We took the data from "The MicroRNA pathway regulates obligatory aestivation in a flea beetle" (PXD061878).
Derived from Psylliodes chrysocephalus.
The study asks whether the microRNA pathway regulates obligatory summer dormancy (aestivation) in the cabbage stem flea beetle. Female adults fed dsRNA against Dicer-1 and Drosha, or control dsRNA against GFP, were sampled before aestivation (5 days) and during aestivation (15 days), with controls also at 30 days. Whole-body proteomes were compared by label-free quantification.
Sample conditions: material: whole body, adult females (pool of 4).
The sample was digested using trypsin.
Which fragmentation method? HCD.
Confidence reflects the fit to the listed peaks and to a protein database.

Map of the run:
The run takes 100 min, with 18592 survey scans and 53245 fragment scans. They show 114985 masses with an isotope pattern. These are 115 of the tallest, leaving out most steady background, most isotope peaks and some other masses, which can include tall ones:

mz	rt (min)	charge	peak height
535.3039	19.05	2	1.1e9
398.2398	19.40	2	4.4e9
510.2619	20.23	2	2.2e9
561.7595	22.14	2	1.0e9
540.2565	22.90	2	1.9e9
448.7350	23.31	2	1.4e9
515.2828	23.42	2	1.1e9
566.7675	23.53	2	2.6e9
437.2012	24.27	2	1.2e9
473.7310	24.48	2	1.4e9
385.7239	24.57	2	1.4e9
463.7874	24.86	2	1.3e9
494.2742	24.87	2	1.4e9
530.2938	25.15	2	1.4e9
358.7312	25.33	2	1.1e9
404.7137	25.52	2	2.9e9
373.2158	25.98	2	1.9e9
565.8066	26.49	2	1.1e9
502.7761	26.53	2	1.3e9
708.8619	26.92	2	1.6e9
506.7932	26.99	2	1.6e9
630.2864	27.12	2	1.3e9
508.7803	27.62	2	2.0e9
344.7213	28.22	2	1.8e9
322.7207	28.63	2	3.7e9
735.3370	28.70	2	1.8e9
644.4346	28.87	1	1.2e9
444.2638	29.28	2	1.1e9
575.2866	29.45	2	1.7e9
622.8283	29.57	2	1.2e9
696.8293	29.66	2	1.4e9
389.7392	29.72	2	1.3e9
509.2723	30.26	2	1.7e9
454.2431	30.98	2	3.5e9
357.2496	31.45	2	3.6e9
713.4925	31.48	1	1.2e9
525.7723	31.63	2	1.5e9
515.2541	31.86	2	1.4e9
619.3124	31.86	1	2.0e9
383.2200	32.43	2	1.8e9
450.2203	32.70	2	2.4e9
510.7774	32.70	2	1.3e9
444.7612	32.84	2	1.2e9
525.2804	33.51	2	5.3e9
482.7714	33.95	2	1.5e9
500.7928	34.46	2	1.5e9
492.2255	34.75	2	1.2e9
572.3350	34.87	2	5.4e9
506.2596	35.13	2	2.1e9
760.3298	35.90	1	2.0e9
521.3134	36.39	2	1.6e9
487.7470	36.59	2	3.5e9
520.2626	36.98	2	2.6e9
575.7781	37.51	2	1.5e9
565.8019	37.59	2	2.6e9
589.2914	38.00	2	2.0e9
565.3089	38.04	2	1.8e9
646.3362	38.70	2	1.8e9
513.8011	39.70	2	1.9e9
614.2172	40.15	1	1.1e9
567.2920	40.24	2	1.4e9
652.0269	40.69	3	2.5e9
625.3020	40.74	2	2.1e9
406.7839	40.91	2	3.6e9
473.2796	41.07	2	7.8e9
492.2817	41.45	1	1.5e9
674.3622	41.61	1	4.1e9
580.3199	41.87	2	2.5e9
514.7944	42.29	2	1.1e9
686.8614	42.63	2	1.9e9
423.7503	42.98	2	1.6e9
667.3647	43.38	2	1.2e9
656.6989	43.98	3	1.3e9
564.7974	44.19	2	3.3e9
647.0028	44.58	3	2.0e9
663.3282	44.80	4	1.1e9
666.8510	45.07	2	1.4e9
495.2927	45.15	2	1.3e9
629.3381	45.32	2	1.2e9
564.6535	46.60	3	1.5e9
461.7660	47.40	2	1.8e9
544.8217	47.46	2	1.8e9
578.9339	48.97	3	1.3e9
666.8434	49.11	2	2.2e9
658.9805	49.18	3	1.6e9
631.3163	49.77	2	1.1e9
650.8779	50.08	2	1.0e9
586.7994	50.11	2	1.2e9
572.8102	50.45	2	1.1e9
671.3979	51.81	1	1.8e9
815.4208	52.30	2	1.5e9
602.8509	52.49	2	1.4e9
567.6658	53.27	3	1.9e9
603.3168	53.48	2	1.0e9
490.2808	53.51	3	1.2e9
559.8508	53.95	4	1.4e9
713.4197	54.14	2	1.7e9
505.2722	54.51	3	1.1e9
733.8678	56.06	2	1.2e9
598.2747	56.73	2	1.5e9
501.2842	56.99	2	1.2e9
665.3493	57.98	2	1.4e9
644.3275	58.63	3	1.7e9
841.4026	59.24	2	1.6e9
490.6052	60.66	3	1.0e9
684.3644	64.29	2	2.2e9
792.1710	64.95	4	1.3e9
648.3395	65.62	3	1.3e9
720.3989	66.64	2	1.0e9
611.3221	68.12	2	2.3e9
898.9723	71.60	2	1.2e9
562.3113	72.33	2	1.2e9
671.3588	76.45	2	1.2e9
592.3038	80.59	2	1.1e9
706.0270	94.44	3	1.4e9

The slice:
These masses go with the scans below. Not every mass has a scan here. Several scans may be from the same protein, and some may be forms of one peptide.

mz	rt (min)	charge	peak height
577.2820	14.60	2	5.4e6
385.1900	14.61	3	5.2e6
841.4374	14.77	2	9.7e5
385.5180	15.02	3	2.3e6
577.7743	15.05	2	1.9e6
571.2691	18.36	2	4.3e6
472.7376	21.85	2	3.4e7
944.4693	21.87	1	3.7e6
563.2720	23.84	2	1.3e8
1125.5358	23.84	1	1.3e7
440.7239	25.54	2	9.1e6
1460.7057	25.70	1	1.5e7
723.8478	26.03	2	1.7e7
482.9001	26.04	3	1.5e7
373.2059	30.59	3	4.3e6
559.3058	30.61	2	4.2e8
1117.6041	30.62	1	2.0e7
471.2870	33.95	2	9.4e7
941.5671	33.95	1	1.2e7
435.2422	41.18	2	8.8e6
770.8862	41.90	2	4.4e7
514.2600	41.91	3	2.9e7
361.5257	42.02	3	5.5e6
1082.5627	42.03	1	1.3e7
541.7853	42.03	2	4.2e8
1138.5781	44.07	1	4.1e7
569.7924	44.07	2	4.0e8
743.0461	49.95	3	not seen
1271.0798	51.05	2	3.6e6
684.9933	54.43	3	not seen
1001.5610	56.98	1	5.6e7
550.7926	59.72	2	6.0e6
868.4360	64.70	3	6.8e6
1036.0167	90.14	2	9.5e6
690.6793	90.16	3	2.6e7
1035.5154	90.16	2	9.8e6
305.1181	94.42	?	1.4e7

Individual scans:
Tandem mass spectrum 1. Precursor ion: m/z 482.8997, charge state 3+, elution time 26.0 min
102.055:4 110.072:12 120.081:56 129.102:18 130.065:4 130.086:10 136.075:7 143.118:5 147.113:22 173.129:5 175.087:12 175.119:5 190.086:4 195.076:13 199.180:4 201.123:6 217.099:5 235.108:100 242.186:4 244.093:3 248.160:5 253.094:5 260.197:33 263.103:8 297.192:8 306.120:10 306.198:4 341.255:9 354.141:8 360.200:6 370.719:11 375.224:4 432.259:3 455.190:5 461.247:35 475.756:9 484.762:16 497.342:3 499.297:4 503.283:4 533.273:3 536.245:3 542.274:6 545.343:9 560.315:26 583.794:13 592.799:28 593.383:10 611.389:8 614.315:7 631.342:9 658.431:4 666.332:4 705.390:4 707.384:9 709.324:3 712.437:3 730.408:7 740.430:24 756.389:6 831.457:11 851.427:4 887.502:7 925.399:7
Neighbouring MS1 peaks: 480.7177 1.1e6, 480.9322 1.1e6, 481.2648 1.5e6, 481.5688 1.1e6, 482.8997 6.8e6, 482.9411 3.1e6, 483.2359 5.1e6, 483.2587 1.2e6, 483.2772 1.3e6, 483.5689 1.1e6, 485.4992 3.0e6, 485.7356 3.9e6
Assignment: DFTDHTVQQDLK, 99%
Peak assignments:
y1+ 147.113
y2+ 260.197
y3+ 375.224
y4+ 503.283
y5+ 631.342
y6+ 730.408
y7+ 831.457
y8++ 484.762
y9++ 542.274
y10++ 592.799
y11++ 666.332
b2+ 263.103
y1-H2O+ 129.102
y1-NH3+ 130.086
y2-H2O+ 242.186
y5-NH3+ 614.315
y8-H2O++ 475.756
y9-H2O++ 533.273
y10-H2O++ 583.794
a2+ 235.108
TV-CO internal 173.129
TV internal 201.123
QD internal 244.093
DH internal 253.094
TDH internal 354.141
TDHT internal 455.190
immonium H 110.072
immonium F 120.081

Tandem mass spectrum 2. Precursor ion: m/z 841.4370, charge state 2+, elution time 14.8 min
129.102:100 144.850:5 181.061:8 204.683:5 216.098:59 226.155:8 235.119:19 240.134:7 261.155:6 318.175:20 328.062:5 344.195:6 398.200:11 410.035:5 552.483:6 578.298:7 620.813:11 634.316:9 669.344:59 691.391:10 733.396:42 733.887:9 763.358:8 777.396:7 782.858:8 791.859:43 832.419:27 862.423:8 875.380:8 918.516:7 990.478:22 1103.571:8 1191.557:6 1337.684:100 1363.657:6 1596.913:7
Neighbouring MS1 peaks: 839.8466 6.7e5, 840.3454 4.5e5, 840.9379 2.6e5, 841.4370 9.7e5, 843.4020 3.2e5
Assignment: SQKPHIQVETSQGNK isolated at M+1, 99%
Peak assignments:
y2+ 261.155
y3+ 318.175
y6+ 634.316
y7+ 763.358
y8+ 862.423
y9+ 990.478
y10+ 1103.571
y11++ 620.813
y12+ 1337.684
y12++ 669.344
y13++ 733.396
b2+ 216.098
b3+ 344.195
b5+ 578.298
b6+ 691.391
b8+ 918.516
y1-H2O+ 129.102
precursor-NH3++ 832.419
KP internal 226.155
PH internal 235.119

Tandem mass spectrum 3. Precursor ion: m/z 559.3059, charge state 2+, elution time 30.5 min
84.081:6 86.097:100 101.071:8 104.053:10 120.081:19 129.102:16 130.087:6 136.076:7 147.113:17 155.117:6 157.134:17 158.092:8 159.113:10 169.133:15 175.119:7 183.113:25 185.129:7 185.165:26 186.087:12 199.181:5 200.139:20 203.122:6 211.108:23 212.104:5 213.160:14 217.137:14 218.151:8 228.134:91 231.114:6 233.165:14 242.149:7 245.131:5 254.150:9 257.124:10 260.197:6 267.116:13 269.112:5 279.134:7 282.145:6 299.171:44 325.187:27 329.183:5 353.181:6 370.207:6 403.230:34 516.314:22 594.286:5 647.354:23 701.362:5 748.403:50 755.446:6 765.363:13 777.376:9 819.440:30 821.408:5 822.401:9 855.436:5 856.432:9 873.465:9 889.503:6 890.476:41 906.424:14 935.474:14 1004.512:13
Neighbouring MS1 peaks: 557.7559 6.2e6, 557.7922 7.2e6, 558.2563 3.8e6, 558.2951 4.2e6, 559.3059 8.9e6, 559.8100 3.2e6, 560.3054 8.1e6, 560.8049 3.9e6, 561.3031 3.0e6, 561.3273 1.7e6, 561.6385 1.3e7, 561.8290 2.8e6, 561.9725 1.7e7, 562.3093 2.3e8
Assignment: LNAATMLGQAK, 99%
Peak assignments:
y1+ 147.113
y2+ 218.151
y4+ 403.230
y5+ 516.314
y6+ 647.354
y7+ 748.403
y8+ 819.440
y9+ 890.476
y10+ 1004.512
b2+ 228.134
b3+ 299.171
b4+ 370.207
y1-H2O+ 129.102
y1-NH3+ 130.087
y3-NH3+ 329.183
b2-NH3+ 211.108
b3-NH3+ 282.145
b4-NH3+ 353.181
a2+ 200.139
NA-CO internal 158.092
NA internal 186.087
ML-CO internal 217.137
ML internal 245.131
NAA internal 257.124
immonium K-NH3 84.081
immonium L/I 86.097
immonium Q 101.071
immonium M 104.053

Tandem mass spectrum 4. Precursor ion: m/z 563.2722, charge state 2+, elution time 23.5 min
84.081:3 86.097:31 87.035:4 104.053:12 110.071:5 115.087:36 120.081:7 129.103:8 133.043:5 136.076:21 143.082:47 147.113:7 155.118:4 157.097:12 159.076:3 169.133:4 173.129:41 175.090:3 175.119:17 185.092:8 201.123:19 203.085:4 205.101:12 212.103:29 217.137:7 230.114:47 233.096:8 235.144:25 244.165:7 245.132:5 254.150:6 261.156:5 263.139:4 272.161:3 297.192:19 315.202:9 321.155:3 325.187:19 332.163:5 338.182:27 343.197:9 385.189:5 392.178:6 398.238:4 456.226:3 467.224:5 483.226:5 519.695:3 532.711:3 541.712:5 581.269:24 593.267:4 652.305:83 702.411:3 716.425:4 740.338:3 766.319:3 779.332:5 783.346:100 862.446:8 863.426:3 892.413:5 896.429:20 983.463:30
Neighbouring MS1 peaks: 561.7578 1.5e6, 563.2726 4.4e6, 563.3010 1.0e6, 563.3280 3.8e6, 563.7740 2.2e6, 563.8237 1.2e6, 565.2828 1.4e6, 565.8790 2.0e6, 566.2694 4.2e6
Assignment: AASLMANEYR, 99%
Peak assignments:
y1+ 175.119
y2+ 338.182
y3+ 467.224
y4+ 581.269
y5+ 652.305
y6+ 783.346
y6++ 392.178
y7+ 896.429
y8+ 983.463
b2+ 143.082
b3+ 230.114
b4+ 343.197
y2-NH3+ 321.155
y6-NH3+ 766.319
y8-H2O++ 483.226
b3-H2O+ 212.103
b4-H2O+ 325.187
b5-H2O+ 456.226
a2+ 115.087
a4+ 315.202
AS internal 159.076
SL-CO internal 173.129
MA-CO internal 175.090
SL internal 201.123
MA internal 203.085
LM-CO internal 217.137
LM internal 245.132
ASL-H2O internal 254.150
ASL internal 272.161
SLM internal 332.163
immonium L/I 86.097
immonium M 104.053
immonium Y 136.076

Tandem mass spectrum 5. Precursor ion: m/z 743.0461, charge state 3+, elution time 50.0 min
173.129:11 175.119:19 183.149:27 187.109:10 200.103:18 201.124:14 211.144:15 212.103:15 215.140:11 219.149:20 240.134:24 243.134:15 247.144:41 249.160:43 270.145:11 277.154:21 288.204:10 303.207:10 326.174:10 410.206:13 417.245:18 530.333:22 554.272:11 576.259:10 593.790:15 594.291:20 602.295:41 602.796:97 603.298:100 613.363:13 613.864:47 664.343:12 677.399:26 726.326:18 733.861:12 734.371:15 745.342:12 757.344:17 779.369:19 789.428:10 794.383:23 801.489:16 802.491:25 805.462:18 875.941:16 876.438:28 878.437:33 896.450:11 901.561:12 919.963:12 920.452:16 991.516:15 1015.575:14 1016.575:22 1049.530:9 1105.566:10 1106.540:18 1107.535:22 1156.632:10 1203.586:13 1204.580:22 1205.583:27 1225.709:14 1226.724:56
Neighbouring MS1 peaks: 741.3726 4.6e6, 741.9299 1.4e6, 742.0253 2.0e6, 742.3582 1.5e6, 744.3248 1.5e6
Assignment: unassigned

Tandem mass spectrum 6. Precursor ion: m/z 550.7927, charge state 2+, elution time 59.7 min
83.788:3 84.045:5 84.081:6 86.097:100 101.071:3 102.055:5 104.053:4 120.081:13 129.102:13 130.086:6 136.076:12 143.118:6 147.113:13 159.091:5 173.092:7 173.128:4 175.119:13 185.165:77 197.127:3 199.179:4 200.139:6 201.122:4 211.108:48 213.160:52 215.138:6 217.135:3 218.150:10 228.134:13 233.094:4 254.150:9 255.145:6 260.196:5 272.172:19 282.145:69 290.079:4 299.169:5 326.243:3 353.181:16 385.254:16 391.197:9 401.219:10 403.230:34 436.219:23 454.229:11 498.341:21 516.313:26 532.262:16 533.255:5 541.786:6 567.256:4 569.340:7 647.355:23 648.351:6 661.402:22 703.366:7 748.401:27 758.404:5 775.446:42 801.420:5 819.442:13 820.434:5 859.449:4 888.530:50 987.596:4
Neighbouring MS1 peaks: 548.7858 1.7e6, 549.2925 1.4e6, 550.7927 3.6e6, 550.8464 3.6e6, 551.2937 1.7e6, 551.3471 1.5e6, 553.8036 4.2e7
Against scan 3, this peptide measures about 17.03 Da lighter. Shared peaks include scan 3's y1+, y2+, y4+, y5+, y6+, y7+ and y8+. Shifted by that mass: that scan's b2+ to 211.108, b3+ to 282.145, b4+ to 353.181.
Assignment: LN[Ammonia-loss]AATMLGQAK, 70%; or anything else, 30%
Peak assignments:
y1+ 147.113
y2+ 218.150
y4+ 403.230
y5+ 516.313
y6+ 647.355
y7+ 748.401
y8+ 819.442
b2+ 211.108
b3+ 282.145
b4+ 353.181
b5+ 454.229
y1-H2O+ 129.102
y1-NH3+ 130.086
y2-H2O+ 200.139
y2-NH3+ 201.122
y8-H2O++ 401.219
b5-H2O+ 436.219
b6-H2O+ 567.256
a3+ 254.150
precursor-H2O++ 541.786
AT internal 173.092
TM internal 233.094
LGQ internal 299.169
immonium Q-NH3 84.045
immonium K-NH3 84.081
immonium L/I 86.097
immonium Q 101.071
immonium M 104.053

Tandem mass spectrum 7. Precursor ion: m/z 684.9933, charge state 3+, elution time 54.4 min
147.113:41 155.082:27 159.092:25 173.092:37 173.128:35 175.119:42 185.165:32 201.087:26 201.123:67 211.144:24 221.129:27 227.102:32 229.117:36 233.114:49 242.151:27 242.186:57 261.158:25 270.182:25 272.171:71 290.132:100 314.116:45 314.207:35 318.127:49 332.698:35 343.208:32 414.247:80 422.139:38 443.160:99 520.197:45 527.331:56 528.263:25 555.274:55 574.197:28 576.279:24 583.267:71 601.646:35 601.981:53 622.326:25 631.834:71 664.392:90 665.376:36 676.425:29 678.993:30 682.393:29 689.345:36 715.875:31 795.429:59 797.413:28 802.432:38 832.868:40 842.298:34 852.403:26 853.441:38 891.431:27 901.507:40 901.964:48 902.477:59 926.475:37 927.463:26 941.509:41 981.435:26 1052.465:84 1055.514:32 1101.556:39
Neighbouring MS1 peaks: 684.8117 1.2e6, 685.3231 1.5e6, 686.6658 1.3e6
Assignment: EAASTTEDVPIVIGDQEIK with a calcium ion in place of two protons (+37.947 Da) (unlocalised), 40%; or anything else, 60%
Peak assignments:
y1+ 147.113
y6+ 689.345
y7+ 802.432
y8+ 901.507
y16++ 891.431
b2+ 201.087
y2-H2O+ 242.186
a2+ 173.092
precursor-H2O+++ 678.993

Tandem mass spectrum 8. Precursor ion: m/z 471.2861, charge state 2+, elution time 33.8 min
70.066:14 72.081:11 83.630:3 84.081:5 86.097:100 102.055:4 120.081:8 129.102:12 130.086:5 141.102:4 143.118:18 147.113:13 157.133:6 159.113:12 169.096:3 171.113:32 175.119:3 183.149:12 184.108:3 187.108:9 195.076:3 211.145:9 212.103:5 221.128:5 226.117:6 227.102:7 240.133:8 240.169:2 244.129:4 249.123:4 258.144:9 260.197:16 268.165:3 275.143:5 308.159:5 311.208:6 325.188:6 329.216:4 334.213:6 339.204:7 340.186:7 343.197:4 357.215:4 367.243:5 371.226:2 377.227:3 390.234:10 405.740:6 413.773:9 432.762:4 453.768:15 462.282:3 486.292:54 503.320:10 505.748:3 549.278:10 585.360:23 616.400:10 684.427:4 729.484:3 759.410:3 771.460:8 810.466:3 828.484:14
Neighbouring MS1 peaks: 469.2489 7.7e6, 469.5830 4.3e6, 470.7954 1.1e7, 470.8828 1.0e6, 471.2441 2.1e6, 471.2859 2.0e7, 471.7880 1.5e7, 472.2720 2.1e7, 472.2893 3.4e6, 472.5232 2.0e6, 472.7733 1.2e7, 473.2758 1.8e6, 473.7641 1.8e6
Assignment: LGSVVPELK, 99%
Peak assignments:
y1+ 147.113
y2+ 260.197
y4+ 486.292
y5+ 585.360
y6+ 684.427
y7+ 771.460
y8+ 828.484
b2+ 171.113
b3+ 258.144
b4+ 357.215
y1-H2O+ 129.102
y1-NH3+ 130.086
y3-H2O+ 371.226
y7-H2O++ 377.227
y8-H2O+ 810.466
y8-H2O++ 405.740
b3-H2O+ 240.133
b4-H2O+ 339.204
a2+ 143.118
a4+ 329.216
precursor-H2O++ 462.282
SV-CO internal 159.113
SV-H2O internal 169.096
SV internal 187.108
GSV-H2O internal 226.117
PE internal 227.102
GSV internal 244.129
PEL internal 340.186
GSVV internal 343.197
immonium P 70.066
immonium V 72.081
immonium K-NH3 84.081
immonium L/I 86.097
immonium E 102.055

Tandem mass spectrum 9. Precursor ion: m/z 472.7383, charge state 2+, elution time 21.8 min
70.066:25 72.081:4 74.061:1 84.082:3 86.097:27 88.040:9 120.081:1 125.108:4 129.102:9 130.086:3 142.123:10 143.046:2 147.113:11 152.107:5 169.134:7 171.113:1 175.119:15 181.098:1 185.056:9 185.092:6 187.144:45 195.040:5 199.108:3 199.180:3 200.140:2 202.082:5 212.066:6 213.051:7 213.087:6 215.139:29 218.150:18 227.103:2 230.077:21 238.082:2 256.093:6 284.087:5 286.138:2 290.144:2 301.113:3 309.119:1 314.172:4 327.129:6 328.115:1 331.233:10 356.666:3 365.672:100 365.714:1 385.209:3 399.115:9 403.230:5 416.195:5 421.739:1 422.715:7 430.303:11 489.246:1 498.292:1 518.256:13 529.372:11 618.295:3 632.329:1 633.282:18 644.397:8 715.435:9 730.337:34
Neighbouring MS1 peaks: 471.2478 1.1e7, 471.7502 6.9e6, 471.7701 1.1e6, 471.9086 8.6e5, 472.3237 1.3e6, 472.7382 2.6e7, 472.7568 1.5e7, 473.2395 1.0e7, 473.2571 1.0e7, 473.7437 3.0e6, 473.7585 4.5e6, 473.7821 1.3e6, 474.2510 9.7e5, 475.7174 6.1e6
Assignment: LTPDDIDR, 99%
Peak assignments:
y1+ 175.119
y2+ 290.144
y3+ 403.230
y4+ 518.256
y5+ 633.282
y6+ 730.337
y6++ 365.672
y7++ 416.195
b2+ 215.139
y6-H2O++ 356.666
a2+ 187.144
TP-CO internal 171.113
TP-H2O internal 181.098
PD-CO internal 185.092
TP internal 199.108
PD internal 213.087
PDD internal 328.115
immonium P 70.066
immonium T 74.061
immonium L/I 86.097
immonium D 88.040
Likely co-fragmented peptide: DNADVVIAK, 2+, precursor 472.76. Ions: y1+ 147.113, y2+ 218.150, b2+ 230.077, b3+ 301.113, y3+ 331.233, y4+ 430.303, y5+ 529.372, y6+ 644.397, y7+ 715.435

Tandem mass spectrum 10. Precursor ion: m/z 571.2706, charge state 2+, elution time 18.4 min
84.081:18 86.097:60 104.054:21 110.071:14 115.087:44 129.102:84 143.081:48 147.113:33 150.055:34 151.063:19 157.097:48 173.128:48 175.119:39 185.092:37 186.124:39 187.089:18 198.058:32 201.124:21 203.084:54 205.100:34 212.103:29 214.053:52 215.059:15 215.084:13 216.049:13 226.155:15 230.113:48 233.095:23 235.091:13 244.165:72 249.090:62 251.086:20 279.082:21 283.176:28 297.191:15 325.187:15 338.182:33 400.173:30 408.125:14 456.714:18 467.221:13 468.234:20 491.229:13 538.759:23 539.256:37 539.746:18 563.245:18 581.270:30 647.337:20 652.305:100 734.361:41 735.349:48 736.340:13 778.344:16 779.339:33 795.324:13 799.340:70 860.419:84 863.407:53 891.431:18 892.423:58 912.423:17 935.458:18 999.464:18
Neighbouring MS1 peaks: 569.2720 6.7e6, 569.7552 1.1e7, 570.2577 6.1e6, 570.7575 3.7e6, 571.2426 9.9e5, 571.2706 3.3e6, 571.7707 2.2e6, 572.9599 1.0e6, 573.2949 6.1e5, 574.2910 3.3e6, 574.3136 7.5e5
Relative to scan 4, this peptide measures about 16.00 Da heavier. Recurring here: that scan's b2+, b3+, y1+, y2+, y3+, y4+ and y5+. Moved by the same mass, divided by the ion's charge: scan 4's y6+ to 799.340, y6++ to 400.173, y7+ to 912.423, y8+ to 999.464.
Assignment: AASLM[Oxidation]ANEYR, 99%
Peak assignments:
y1+ 175.119
y2+ 338.182
y3+ 467.221
y4+ 581.270
y5+ 652.305
y6+ 799.340
y6++ 400.173
y7+ 912.423
y7++ 456.714
y8+ 999.464
b2+ 143.081
b3+ 230.113
y8-CH4SO+ 935.458
y8-H2O++ 491.229
b3-H2O+ 212.103
b4-H2O+ 325.187
a2+ 115.087
immonium L/I 86.097
immonium M 104.054

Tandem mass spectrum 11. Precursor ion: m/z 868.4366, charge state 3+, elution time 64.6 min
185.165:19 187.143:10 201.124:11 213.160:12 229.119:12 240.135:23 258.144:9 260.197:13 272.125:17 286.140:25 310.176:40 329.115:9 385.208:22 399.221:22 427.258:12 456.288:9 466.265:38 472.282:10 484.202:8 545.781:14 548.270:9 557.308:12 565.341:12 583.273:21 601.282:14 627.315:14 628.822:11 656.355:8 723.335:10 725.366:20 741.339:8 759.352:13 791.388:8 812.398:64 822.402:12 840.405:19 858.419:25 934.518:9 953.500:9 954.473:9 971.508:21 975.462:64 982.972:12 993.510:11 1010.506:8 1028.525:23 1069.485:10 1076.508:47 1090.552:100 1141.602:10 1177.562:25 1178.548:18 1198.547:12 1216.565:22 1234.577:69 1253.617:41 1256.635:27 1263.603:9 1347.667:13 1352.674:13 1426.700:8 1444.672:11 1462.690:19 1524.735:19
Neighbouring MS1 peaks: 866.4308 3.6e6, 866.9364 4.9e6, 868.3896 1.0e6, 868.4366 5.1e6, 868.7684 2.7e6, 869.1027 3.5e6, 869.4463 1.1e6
Assignment: EKDEVGTVIGIDLGTTYSC[Carbamidomethyl]VGVYK, 99%
Peak assignments:
y2+ 310.176
y4+ 466.265
y5+ 565.341
y6+ 725.366
y7+ 812.398
y8+ 975.462
y9+ 1076.508
y10+ 1177.562
y11+ 1234.577
y12+ 1347.667
y13+ 1462.690
b2+ 258.144
b5+ 601.282
b7+ 759.352
b8+ 858.419
b9+ 971.508
b10+ 1028.525
b11+ 1141.602
b12+ 1256.635
b12++ 628.822
y11-H2O+ 1216.565
y13-H2O+ 1444.672
y13-NH3++ 723.335
b2-H2O+ 240.135
b4-H2O+ 484.202
b5-H2O+ 583.273
b7-H2O+ 741.339
b8-H2O+ 840.405
b9-H2O+ 953.500
b9-NH3+ 954.473
b10-H2O+ 1010.506
VI-CO internal 185.165
TV internal 201.124
VI internal 213.160
EV internal 229.119
EVG internal 286.140
IGID internal 399.221

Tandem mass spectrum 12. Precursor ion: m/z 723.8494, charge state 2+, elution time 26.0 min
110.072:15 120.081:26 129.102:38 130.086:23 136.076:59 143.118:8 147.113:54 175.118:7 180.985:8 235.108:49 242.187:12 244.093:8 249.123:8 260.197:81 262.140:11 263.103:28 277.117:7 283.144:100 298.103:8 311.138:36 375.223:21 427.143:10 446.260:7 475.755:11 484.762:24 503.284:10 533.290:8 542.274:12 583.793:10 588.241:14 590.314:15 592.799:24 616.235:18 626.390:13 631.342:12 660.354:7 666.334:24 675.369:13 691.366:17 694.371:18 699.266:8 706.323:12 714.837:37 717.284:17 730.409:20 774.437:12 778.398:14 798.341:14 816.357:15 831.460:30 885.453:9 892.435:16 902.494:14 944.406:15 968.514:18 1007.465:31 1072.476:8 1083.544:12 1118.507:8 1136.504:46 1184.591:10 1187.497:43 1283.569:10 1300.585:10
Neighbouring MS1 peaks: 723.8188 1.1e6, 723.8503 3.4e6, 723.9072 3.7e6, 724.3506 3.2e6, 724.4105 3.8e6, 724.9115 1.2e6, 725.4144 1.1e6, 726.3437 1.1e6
The same neutral mass as scan 1, at another charge and at about the same time. Recurring here: that scan's y4+, y5+, y6+, y7+, y8++, y9++, y10++ and y11++.
Assignment: DFTDHTVQQDLK, 99%
Peak assignments:
y1+ 147.113
y2+ 260.197
y3+ 375.223
y4+ 503.284
y5+ 631.342
y6+ 730.409
y7+ 831.460
y8+ 968.514
y8++ 484.762
y9+ 1083.544
y9++ 542.274
y10+ 1184.591
y10++ 592.799
y11++ 666.334
b2+ 263.103
b5+ 616.235
b6+ 717.284
b7+ 816.357
b8+ 944.406
b9+ 1072.476
b10+ 1187.497
b11+ 1300.585
y1-H2O+ 129.102
y1-NH3+ 130.086
y2-H2O+ 242.187
y8-H2O++ 475.755
y10-H2O++ 583.793
b7-H2O+ 798.341
a2+ 235.108
a5+ 588.241
precursor-H2O++ 714.837
QD internal 244.093
FT internal 249.123
immonium H 110.072
immonium F 120.081

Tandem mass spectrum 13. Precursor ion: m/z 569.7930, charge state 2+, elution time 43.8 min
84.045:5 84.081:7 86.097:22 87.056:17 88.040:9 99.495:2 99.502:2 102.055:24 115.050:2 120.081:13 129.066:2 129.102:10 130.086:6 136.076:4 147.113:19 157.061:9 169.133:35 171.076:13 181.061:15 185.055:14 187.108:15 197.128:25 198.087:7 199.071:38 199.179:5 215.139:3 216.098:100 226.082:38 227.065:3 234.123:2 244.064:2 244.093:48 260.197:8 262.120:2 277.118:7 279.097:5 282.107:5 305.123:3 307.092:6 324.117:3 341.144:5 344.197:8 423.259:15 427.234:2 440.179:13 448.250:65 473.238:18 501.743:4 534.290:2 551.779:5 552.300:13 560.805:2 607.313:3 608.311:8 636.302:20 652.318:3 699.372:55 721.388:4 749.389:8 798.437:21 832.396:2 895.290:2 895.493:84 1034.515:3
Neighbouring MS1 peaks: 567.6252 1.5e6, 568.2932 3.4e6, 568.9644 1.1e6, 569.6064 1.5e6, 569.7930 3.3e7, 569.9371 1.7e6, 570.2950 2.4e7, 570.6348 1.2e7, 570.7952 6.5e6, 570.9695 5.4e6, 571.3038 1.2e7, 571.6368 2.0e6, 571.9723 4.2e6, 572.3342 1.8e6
Assignment: NEPVFEYLK, 99%
Peak assignments:
y1+ 147.113
y2+ 260.197
y3+ 423.259
y4+ 552.300
y5+ 699.372
y6+ 798.437
y7+ 895.493
y7++ 448.250
b2+ 244.093
b3+ 341.144
y1-H2O+ 129.102
y1-NH3+ 130.086
y4-H2O+ 534.290
b2-H2O+ 226.082
b2-NH3+ 227.065
b3-NH3+ 324.117
a1+ 87.056
a2+ 216.098
PV-CO internal 169.133
PV internal 197.128
FE internal 277.118
PVF internal 344.197
FEY internal 440.179
EPVF internal 473.238
PVFEY internal 636.302
PVFEYL internal 749.389
immonium E-H2O 84.045
immonium K-NH3 84.081
immonium L/I 86.097
immonium E 102.055
immonium F 120.081
immonium Y 136.076

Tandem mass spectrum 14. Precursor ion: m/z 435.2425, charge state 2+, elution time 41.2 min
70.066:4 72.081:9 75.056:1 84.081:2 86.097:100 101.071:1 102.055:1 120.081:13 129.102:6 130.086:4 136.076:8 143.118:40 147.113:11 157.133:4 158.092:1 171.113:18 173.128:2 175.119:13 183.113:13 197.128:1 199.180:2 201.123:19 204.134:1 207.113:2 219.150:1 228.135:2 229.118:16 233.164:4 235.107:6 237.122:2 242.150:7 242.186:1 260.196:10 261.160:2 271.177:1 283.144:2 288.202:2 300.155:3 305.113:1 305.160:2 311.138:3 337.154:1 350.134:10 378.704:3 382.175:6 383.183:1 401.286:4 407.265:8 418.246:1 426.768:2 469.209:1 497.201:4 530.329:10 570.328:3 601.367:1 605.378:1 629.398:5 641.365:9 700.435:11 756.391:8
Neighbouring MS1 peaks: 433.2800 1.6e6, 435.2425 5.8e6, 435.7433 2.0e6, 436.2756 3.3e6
Assignment: LN[Deamidated]AYFLK, 99%
Peak assignments:
y1+ 147.113
y2+ 260.196
y3+ 407.265
y4+ 570.328
y5+ 641.365
y6+ 756.391
y6++ 378.704
b2+ 229.118
b3+ 300.155
y1-H2O+ 129.102
y1-NH3+ 130.086
y2-H2O+ 242.186
a2+ 201.123
AY-CO internal 207.113
FL-CO internal 233.164
AY internal 235.107
FL internal 261.160
YF-CO internal 283.144
YF internal 311.138
N[Deamidated]AY internal 350.134
AYF internal 382.175
N[Deamidated]AYF internal 497.201
immonium K-NH3 84.081
immonium L/I 86.097
immonium F 120.081
immonium Y 136.076

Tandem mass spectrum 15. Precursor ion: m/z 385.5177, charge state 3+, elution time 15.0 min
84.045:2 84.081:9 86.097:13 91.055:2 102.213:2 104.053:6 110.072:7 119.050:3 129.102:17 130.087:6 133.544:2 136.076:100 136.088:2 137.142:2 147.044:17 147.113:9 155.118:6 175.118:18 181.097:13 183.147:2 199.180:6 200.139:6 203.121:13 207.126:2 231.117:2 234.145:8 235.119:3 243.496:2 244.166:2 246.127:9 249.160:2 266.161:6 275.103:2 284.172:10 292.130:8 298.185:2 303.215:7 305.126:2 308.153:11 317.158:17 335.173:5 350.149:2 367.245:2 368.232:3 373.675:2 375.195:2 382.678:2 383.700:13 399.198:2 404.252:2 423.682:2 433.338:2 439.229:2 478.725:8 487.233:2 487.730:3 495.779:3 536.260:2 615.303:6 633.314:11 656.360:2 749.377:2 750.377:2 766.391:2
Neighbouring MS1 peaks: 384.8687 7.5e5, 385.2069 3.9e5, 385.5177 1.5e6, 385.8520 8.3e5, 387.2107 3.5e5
Assignment: YQVMPHN[Deamidated]HK, 99%
Peak assignments:
y1+ 147.113
y2+ 284.172
y3+ 399.198
y4+ 536.260
y5+ 633.314
y5++ 317.158
y6++ 382.678
b2+ 292.130
y1-H2O+ 129.102
y1-NH3+ 130.087
y2-H2O+ 266.161
y8-NH3++ 487.730
b2-NH3+ 275.103
VM-CO internal 203.121
PH-CO internal 207.126
VM internal 231.117
PH internal 235.119
PHN[Deamidated] internal 350.149
immonium Q-NH3 84.045
immonium K-NH3 84.081
immonium M 104.053
immonium H 110.072
immonium Y 136.076

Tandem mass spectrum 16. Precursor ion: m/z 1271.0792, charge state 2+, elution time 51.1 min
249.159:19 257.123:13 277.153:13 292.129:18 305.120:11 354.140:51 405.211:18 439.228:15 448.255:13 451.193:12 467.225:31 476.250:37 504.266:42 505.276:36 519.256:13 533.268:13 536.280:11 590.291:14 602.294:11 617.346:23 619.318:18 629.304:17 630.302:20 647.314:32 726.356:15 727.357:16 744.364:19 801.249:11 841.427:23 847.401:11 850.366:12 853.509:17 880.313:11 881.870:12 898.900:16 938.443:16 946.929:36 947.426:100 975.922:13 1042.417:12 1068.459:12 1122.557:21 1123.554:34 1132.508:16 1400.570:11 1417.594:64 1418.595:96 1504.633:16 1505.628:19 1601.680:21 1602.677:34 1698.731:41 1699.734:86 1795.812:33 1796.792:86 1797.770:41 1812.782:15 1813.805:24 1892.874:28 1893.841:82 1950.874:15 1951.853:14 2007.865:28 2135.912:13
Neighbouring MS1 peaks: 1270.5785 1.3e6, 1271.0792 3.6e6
Assignment: LYQGAGGPPPPSPGGDEDDDLKDEL isolated at M+2, 99%
Peak assignments:
y4+ 504.266
y5+ 617.346
y7+ 847.401
y13+ 1417.594
y14+ 1504.633
y15+ 1601.680
y16+ 1698.731
y17+ 1795.812
y18+ 1892.874
y18++ 946.929
b2+ 277.153
b3+ 405.211
b5+ 533.268
b6+ 590.291
b7+ 647.314
b8+ 744.364
b9+ 841.427
b12+ 1122.557
y13-NH3+ 1400.570
b7-H2O+ 629.304
b8-H2O+ 726.356
a2+ 249.159
a5+ 505.276
a7+ 619.318
QGA internal 257.123
PPPPS internal 476.250
b7-H2O+ 13C 630.302
b8-H2O+ 13C 727.357
y18++ 13C 947.426
b12+ 13C 1123.554
y13+ 13C 1418.595
y14+ 13C 1505.628
y15+ 13C 1602.677
y16+ 13C 1699.734

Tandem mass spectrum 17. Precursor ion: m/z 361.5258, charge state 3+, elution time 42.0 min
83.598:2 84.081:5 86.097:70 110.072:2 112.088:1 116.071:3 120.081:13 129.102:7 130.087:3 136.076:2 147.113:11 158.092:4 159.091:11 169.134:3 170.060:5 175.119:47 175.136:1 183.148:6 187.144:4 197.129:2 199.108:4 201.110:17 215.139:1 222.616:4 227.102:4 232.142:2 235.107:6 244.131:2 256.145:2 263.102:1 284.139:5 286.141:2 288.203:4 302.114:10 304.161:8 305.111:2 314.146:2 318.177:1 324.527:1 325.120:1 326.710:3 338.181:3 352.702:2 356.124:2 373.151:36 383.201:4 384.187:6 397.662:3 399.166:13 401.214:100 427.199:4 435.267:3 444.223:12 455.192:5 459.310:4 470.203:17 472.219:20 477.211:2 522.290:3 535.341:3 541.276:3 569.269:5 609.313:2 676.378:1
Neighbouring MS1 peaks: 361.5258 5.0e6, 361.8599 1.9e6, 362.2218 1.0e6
Assignment: WDAVPIPER, 99%
Peak assignments:
y1+ 175.119
y2+ 304.161
y3+ 401.214
y3++ 201.110
b2+ 302.114
b3+ 373.151
b4+ 472.219
b5+ 569.269
y1-NH3+ 158.092
y3-H2O+ 383.201
y3-NH3+ 384.187
a4+ 444.223
a5+ 541.276
VP-CO internal 169.134
VP internal 197.129
PE-CO internal 199.108
PE internal 227.102
DAV internal 286.141
immonium L/I 86.097
immonium R-NH3 112.088
immonium W 159.091

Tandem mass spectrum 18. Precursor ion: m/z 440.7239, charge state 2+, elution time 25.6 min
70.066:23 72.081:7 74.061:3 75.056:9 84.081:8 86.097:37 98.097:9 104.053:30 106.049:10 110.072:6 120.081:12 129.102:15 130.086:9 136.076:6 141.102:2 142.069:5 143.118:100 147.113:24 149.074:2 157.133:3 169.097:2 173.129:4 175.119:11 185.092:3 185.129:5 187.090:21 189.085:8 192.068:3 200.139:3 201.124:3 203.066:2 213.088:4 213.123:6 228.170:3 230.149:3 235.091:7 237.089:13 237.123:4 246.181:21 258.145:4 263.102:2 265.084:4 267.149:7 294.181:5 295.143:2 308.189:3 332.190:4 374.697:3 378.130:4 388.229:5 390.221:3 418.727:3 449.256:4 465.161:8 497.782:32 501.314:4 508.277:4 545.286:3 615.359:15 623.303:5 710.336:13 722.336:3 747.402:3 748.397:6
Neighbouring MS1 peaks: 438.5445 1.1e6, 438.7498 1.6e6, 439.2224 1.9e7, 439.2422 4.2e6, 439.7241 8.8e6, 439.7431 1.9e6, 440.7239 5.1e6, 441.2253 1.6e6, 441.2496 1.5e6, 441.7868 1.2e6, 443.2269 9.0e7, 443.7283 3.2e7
Assignment: [Carbamidomethyl]-ISDFDVK, 90%
Peak assignments:
y1+ 147.113
y2+ 246.181
y4+ 508.277
y5+ 623.303
y6+ 710.336
b2+ 258.145
y1-H2O+ 129.102
y1-NH3+ 130.086
y2-H2O+ 228.170
a1+ 143.118
a2+ 230.149
SD internal 203.066
DF internal 263.102
DFD internal 378.130
SDFD internal 465.161
immonium V 72.081
immonium K-NH3 84.081
immonium L/I 86.097
immonium F 120.081

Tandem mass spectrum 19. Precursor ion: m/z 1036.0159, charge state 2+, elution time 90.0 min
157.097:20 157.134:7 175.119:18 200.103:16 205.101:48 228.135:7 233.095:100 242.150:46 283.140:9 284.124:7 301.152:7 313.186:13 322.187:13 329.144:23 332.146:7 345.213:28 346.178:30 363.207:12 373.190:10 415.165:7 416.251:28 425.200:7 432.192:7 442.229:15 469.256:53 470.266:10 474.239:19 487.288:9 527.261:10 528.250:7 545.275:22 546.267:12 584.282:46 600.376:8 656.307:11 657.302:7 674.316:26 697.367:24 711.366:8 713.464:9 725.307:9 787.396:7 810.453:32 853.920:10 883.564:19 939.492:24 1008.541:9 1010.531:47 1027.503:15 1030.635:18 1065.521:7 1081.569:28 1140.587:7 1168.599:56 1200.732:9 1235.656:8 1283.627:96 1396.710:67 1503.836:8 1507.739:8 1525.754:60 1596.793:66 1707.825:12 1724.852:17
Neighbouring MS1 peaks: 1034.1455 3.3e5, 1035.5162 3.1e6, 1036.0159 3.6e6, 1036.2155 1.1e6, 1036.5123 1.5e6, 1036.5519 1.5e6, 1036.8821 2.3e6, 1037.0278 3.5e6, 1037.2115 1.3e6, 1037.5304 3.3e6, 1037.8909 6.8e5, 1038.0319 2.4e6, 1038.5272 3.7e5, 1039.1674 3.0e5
Assignment: TMIQAEIDSAAELIDFFR isolated at M+1, 99%
Peak assignments:
y1+ 175.119
y2+ 322.187
y3+ 469.256
y4+ 584.282
y5+ 697.367
y6+ 810.453
y7+ 939.492
y8+ 1010.531
y9+ 1081.569
y10+ 1168.599
y11+ 1283.627
y12+ 1396.710
y13+ 1525.754
y14+ 1596.793
y15+ 1724.852
b2+ 233.095
b3+ 346.178
b4+ 474.239
b5+ 545.275
b6+ 674.316
b7+ 787.396
y13-H2O+ 1507.739
y15-NH3+ 1707.825
y15-H2O++ 853.920
b5-H2O+ 527.261
b5-NH3+ 528.250
b6-H2O+ 656.307
a2+ 205.101
QA internal 200.103
IQ internal 242.150
IQA internal 313.186
QAE internal 329.144
MIQ internal 373.190
IQAE internal 442.229

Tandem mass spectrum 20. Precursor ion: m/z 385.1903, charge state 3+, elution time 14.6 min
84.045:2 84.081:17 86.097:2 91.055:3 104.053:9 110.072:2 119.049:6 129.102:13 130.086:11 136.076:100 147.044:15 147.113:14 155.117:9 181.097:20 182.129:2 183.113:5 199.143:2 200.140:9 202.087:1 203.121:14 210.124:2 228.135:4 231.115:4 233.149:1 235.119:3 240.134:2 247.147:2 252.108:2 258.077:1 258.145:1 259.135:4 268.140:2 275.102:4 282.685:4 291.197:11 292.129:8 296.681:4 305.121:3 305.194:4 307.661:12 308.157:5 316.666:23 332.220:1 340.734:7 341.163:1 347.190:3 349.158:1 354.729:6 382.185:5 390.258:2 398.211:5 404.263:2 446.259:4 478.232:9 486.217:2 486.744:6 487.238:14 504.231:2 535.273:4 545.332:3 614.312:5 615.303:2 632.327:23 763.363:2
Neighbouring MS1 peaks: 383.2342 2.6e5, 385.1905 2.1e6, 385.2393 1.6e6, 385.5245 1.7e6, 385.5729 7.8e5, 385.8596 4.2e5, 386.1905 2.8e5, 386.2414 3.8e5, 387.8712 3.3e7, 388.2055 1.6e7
Compared with scan 15, the neutral mass is about 0.98 Da lighter. Recurring here: scan 15's b2+ and y1+. Moved by the same mass, divided by the ion's charge: scan 15's y3+ to 398.211, y4+ to 535.273, y5+ to 632.327, y5++ to 316.666, y6++ to 382.185.
Assignment: YQVMPHNHK, 99%
Peak assignments:
y1+ 147.113
y3+ 398.211
y4+ 535.273
y4++ 268.140
y5+ 632.327
y5++ 316.666
y6+ 763.363
y6++ 382.185
b2+ 292.129
b8++ 504.231
y1-H2O+ 129.102
y1-NH3+ 130.086
y5-NH3+ 615.303
y5-NH3++ 308.157
y8-NH3++ 487.238
b2-NH3+ 275.102
QV-CO internal 200.140
VM-CO internal 203.121
QV internal 228.135
VM internal 231.115
PH internal 235.119
HN internal 252.108
PHNH internal 486.217
immonium Q-NH3 84.045
immonium K-NH3 84.081
immonium M 104.053
immonium H 110.072
immonium Y 136.076

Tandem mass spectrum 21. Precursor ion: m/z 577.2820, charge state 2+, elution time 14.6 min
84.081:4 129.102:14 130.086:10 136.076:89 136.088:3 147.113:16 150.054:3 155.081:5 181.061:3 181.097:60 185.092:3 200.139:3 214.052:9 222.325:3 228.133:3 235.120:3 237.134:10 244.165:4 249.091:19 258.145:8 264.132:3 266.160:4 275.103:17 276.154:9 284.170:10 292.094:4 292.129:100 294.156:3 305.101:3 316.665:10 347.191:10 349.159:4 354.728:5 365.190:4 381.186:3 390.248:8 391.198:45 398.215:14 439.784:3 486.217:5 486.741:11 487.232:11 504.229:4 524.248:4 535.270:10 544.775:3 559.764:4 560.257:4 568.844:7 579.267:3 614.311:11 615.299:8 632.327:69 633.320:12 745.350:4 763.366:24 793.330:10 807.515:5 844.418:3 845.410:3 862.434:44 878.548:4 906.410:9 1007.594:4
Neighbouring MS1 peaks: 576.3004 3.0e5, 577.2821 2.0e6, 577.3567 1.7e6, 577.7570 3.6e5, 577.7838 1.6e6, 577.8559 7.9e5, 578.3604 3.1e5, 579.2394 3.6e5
Same neutral mass as scan 20, at another charge and at about the same time. Recurring here: that scan's b2+, b8++, y1+, y3+, y4+, y5+, y5++ and y6+.
Assignment: YQVMPHNHK, 99%
Peak assignments:
y1+ 147.113
y2+ 284.170
y3+ 398.215
y4+ 535.270
y5+ 632.327
y5++ 316.665
y6+ 763.366
y7+ 862.434
b2+ 292.129
b3+ 391.198
b8++ 504.229
y1-H2O+ 129.102
y1-NH3+ 130.086
y2-H2O+ 266.160
y3-NH3+ 381.186
y5-NH3+ 615.299
y7-NH3+ 845.410
y8-NH3++ 487.232
b2-NH3+ 275.103
a2+ 264.132
QV-CO internal 200.139
QV internal 228.133
PH internal 235.120
PHN internal 349.159
PHNH internal 486.217
immonium K-NH3 84.081
immonium Y 136.076

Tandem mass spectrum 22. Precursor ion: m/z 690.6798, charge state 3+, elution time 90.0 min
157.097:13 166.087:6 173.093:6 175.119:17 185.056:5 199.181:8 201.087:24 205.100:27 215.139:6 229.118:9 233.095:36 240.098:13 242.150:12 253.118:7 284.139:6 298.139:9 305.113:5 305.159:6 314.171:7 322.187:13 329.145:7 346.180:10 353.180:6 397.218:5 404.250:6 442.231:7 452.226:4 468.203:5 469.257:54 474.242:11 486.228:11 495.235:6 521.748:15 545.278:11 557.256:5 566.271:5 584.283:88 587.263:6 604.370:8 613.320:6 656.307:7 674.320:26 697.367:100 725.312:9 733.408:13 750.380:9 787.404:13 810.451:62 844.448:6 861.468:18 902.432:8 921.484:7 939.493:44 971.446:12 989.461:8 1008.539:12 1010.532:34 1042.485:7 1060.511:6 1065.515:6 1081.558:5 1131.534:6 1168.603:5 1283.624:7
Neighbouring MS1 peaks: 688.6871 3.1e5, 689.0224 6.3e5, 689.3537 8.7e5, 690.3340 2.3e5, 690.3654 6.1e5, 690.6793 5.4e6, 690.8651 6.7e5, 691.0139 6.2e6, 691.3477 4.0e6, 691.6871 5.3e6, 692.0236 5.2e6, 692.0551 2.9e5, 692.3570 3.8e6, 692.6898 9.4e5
Assignment: TMIQAEIDSAAELIDFFR, 99%
Peak assignments:
y1+ 175.119
y2+ 322.187
y3+ 469.257
y4+ 584.283
y5+ 697.367
y6+ 810.451
y7+ 939.493
y8+ 1010.532
y9+ 1081.558
y10+ 1168.603
y11+ 1283.624
y16+++ 613.320
b2+ 233.095
b3+ 346.180
b4+ 474.242
b5+ 545.278
b6+ 674.320
b7+ 787.404
b8+ 902.432
b9+ 989.461
b11+ 1131.534
y2-NH3+ 305.159
y3-NH3+ 452.226
y4-H2O+ 566.271
y6-NH3++ 397.218
y7-H2O+ 921.484
b6-H2O+ 656.307
b9-H2O+ 971.446
b10-H2O+ 1042.485
a2+ 205.100
AE-CO internal 173.093
AE internal 201.087
ID internal 229.118
IQ internal 242.150
AEI internal 314.171
QAE internal 329.145
IQAE internal 442.231

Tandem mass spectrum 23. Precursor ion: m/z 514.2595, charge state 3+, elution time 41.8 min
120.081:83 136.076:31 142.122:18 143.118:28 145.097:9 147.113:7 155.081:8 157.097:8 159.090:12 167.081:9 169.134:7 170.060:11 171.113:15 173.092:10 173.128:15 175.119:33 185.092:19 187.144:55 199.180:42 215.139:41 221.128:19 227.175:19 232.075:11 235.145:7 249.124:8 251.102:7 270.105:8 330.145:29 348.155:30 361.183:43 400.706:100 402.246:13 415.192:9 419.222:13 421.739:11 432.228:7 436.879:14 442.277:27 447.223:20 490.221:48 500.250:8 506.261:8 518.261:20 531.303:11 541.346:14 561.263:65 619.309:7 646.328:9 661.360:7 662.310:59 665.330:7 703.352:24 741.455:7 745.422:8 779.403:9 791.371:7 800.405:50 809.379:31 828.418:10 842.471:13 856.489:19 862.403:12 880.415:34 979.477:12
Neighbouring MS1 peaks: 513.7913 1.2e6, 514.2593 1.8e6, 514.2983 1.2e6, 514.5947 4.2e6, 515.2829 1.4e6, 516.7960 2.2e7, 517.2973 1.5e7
Assignment: ITPSYVAFTAEGER, 99%
Peak assignments:
y1+ 175.119
y3+ 361.183
y4+ 490.221
y5+ 561.263
y6+ 662.310
y7+ 809.379
y8+ 880.415
y9+ 979.477
b2+ 215.139
b6+ 661.360
y7-H2O+ 791.371
y8-H2O+ 862.403
a2+ 187.144
VA-CO internal 143.118
TA-CO internal 145.097
TA-H2O internal 155.081
PS-CO internal 157.097
PS-H2O internal 167.081
VA internal 171.113
TA internal 173.092
PS internal 185.092
FT-CO internal 221.128
FT internal 249.124
SY internal 251.102
PSY-H2O internal 330.145
PSY internal 348.155
PSYV internal 447.223
PSYVA internal 518.261
PSYVAF internal 665.330
immonium F 120.081
immonium Y 136.076

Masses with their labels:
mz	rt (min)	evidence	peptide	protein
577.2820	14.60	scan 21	YQVMPHNHK	Multifunctional fusion protein (A0A9P0GGQ2)
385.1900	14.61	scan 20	YQVMPHNHK	Multifunctional fusion protein (A0A9P0GGQ2)
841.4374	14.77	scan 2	SQKPHIQVETSQGNK isolated at M+1	Endoplasmic reticulum chaperone BIP (A0A9P0CZ49)
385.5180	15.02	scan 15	YQVMPHN[Deamidated]HK	Multifunctional fusion protein (A0A9P0GGQ2)
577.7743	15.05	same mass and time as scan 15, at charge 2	YQVMPHN[Deamidated]HK	Multifunctional fusion protein (A0A9P0GGQ2)
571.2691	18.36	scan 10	AASLM[Oxidation]ANEYR	Multifunctional fusion protein (A0A9P0GGQ2)
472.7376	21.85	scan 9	LTPDDIDR	Endoplasmic reticulum chaperone BIP (A0A9P0CZ49)
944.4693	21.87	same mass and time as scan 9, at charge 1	LTPDDIDR	Endoplasmic reticulum chaperone BIP (A0A9P0CZ49)
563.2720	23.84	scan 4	AASLMANEYR	Multifunctional fusion protein (A0A9P0GGQ2)
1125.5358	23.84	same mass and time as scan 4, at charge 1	AASLMANEYR	Multifunctional fusion protein (A0A9P0GGQ2)
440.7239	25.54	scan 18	[Carbamidomethyl]-ISDFDVK	Multifunctional fusion protein (A0A9P0GGQ2)
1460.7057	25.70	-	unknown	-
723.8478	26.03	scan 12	DFTDHTVQQDLK	Endoplasmic reticulum chaperone BIP (A0A9P0CZ49)
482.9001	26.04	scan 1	DFTDHTVQQDLK	Endoplasmic reticulum chaperone BIP (A0A9P0CZ49)
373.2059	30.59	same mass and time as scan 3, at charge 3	LNAATMLGQAK	Multifunctional fusion protein (A0A9P0GGQ2)
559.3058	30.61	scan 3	LNAATMLGQAK	Multifunctional fusion protein (A0A9P0GGQ2)
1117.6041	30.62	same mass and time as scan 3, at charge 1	LNAATMLGQAK	Multifunctional fusion protein (A0A9P0GGQ2)
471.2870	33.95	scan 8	LGSVVPELK	Multifunctional fusion protein (A0A9P0GGQ2)
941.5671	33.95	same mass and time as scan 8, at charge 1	LGSVVPELK	Multifunctional fusion protein (A0A9P0GGQ2)
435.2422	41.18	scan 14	LN[Deamidated]AYFLK	Multifunctional fusion protein (A0A9P0GGQ2)
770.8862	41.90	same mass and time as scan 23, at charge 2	ITPSYVAFTAEGER	Endoplasmic reticulum chaperone BIP (A0A9P0CZ49)
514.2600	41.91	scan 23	ITPSYVAFTAEGER	Endoplasmic reticulum chaperone BIP (A0A9P0CZ49)
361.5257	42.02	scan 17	WDAVPIPER	Multifunctional fusion protein (A0A9P0GGQ2)
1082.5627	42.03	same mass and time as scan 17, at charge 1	WDAVPIPER	Multifunctional fusion protein (A0A9P0GGQ2)
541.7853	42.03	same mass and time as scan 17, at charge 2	WDAVPIPER	Multifunctional fusion protein (A0A9P0GGQ2)
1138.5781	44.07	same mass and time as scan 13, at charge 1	NEPVFEYLK	Multifunctional fusion protein (A0A9P0GGQ2)
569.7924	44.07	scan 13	NEPVFEYLK	Multifunctional fusion protein (A0A9P0GGQ2)
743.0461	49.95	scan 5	unknown	-
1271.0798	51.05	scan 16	LYQGAGGPPPPSPGGDEDDDLKDEL isolated at M+2	Endoplasmic reticulum chaperone BIP (A0A9P0CZ49)
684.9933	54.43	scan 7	EAASTTEDVPIVIGDQEIK + a calcium ion in place of two protons (+37.947 Da) (site open) (only a guess)	Multifunctional fusion protein (A0A9P0GGQ2), if the peptide is right
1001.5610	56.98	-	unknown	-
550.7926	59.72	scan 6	LN[Ammonia-loss]AATMLGQAK (uncertain)	Multifunctional fusion protein (A0A9P0GGQ2), if the peptide is right
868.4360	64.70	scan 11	EKDEVGTVIGIDLGTTYSC[Carbamidomethyl]VGVYK	Endoplasmic reticulum chaperone BIP (A0A9P0CZ49)
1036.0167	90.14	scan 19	TMIQAEIDSAAELIDFFR isolated at M+1	Multifunctional fusion protein (A0A9P0GGQ2)
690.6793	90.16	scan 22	TMIQAEIDSAAELIDFFR	Multifunctional fusion protein (A0A9P0GGQ2)
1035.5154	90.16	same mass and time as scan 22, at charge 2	TMIQAEIDSAAELIDFFR	Multifunctional fusion protein (A0A9P0GGQ2)
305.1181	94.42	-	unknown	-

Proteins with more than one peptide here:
- Scans 1, 2, 9, 11, 12, 16 and 23: 6 peptides of Endoplasmic reticulum chaperone BIP (PSYICH_LOCUS7878, A0A9P0CZ49). These scans cover residues 25-48, 63-76, 104-115, 125-139, 534-541 and 635-659 of its 659 residues.
- Scans 3, 4, 8, 10, 13, 14, 15, 17, 18, 19, 20, 21 and 22: 9 peptides of Multifunctional fusion protein (PSYICH_LOCUS15693, A0A9P0GGQ2). These scans cover residues 21-45, 83-91, 119-127, 134-143 and 146-181 of its 568 residues. Scans 6 and 7 may belong here too.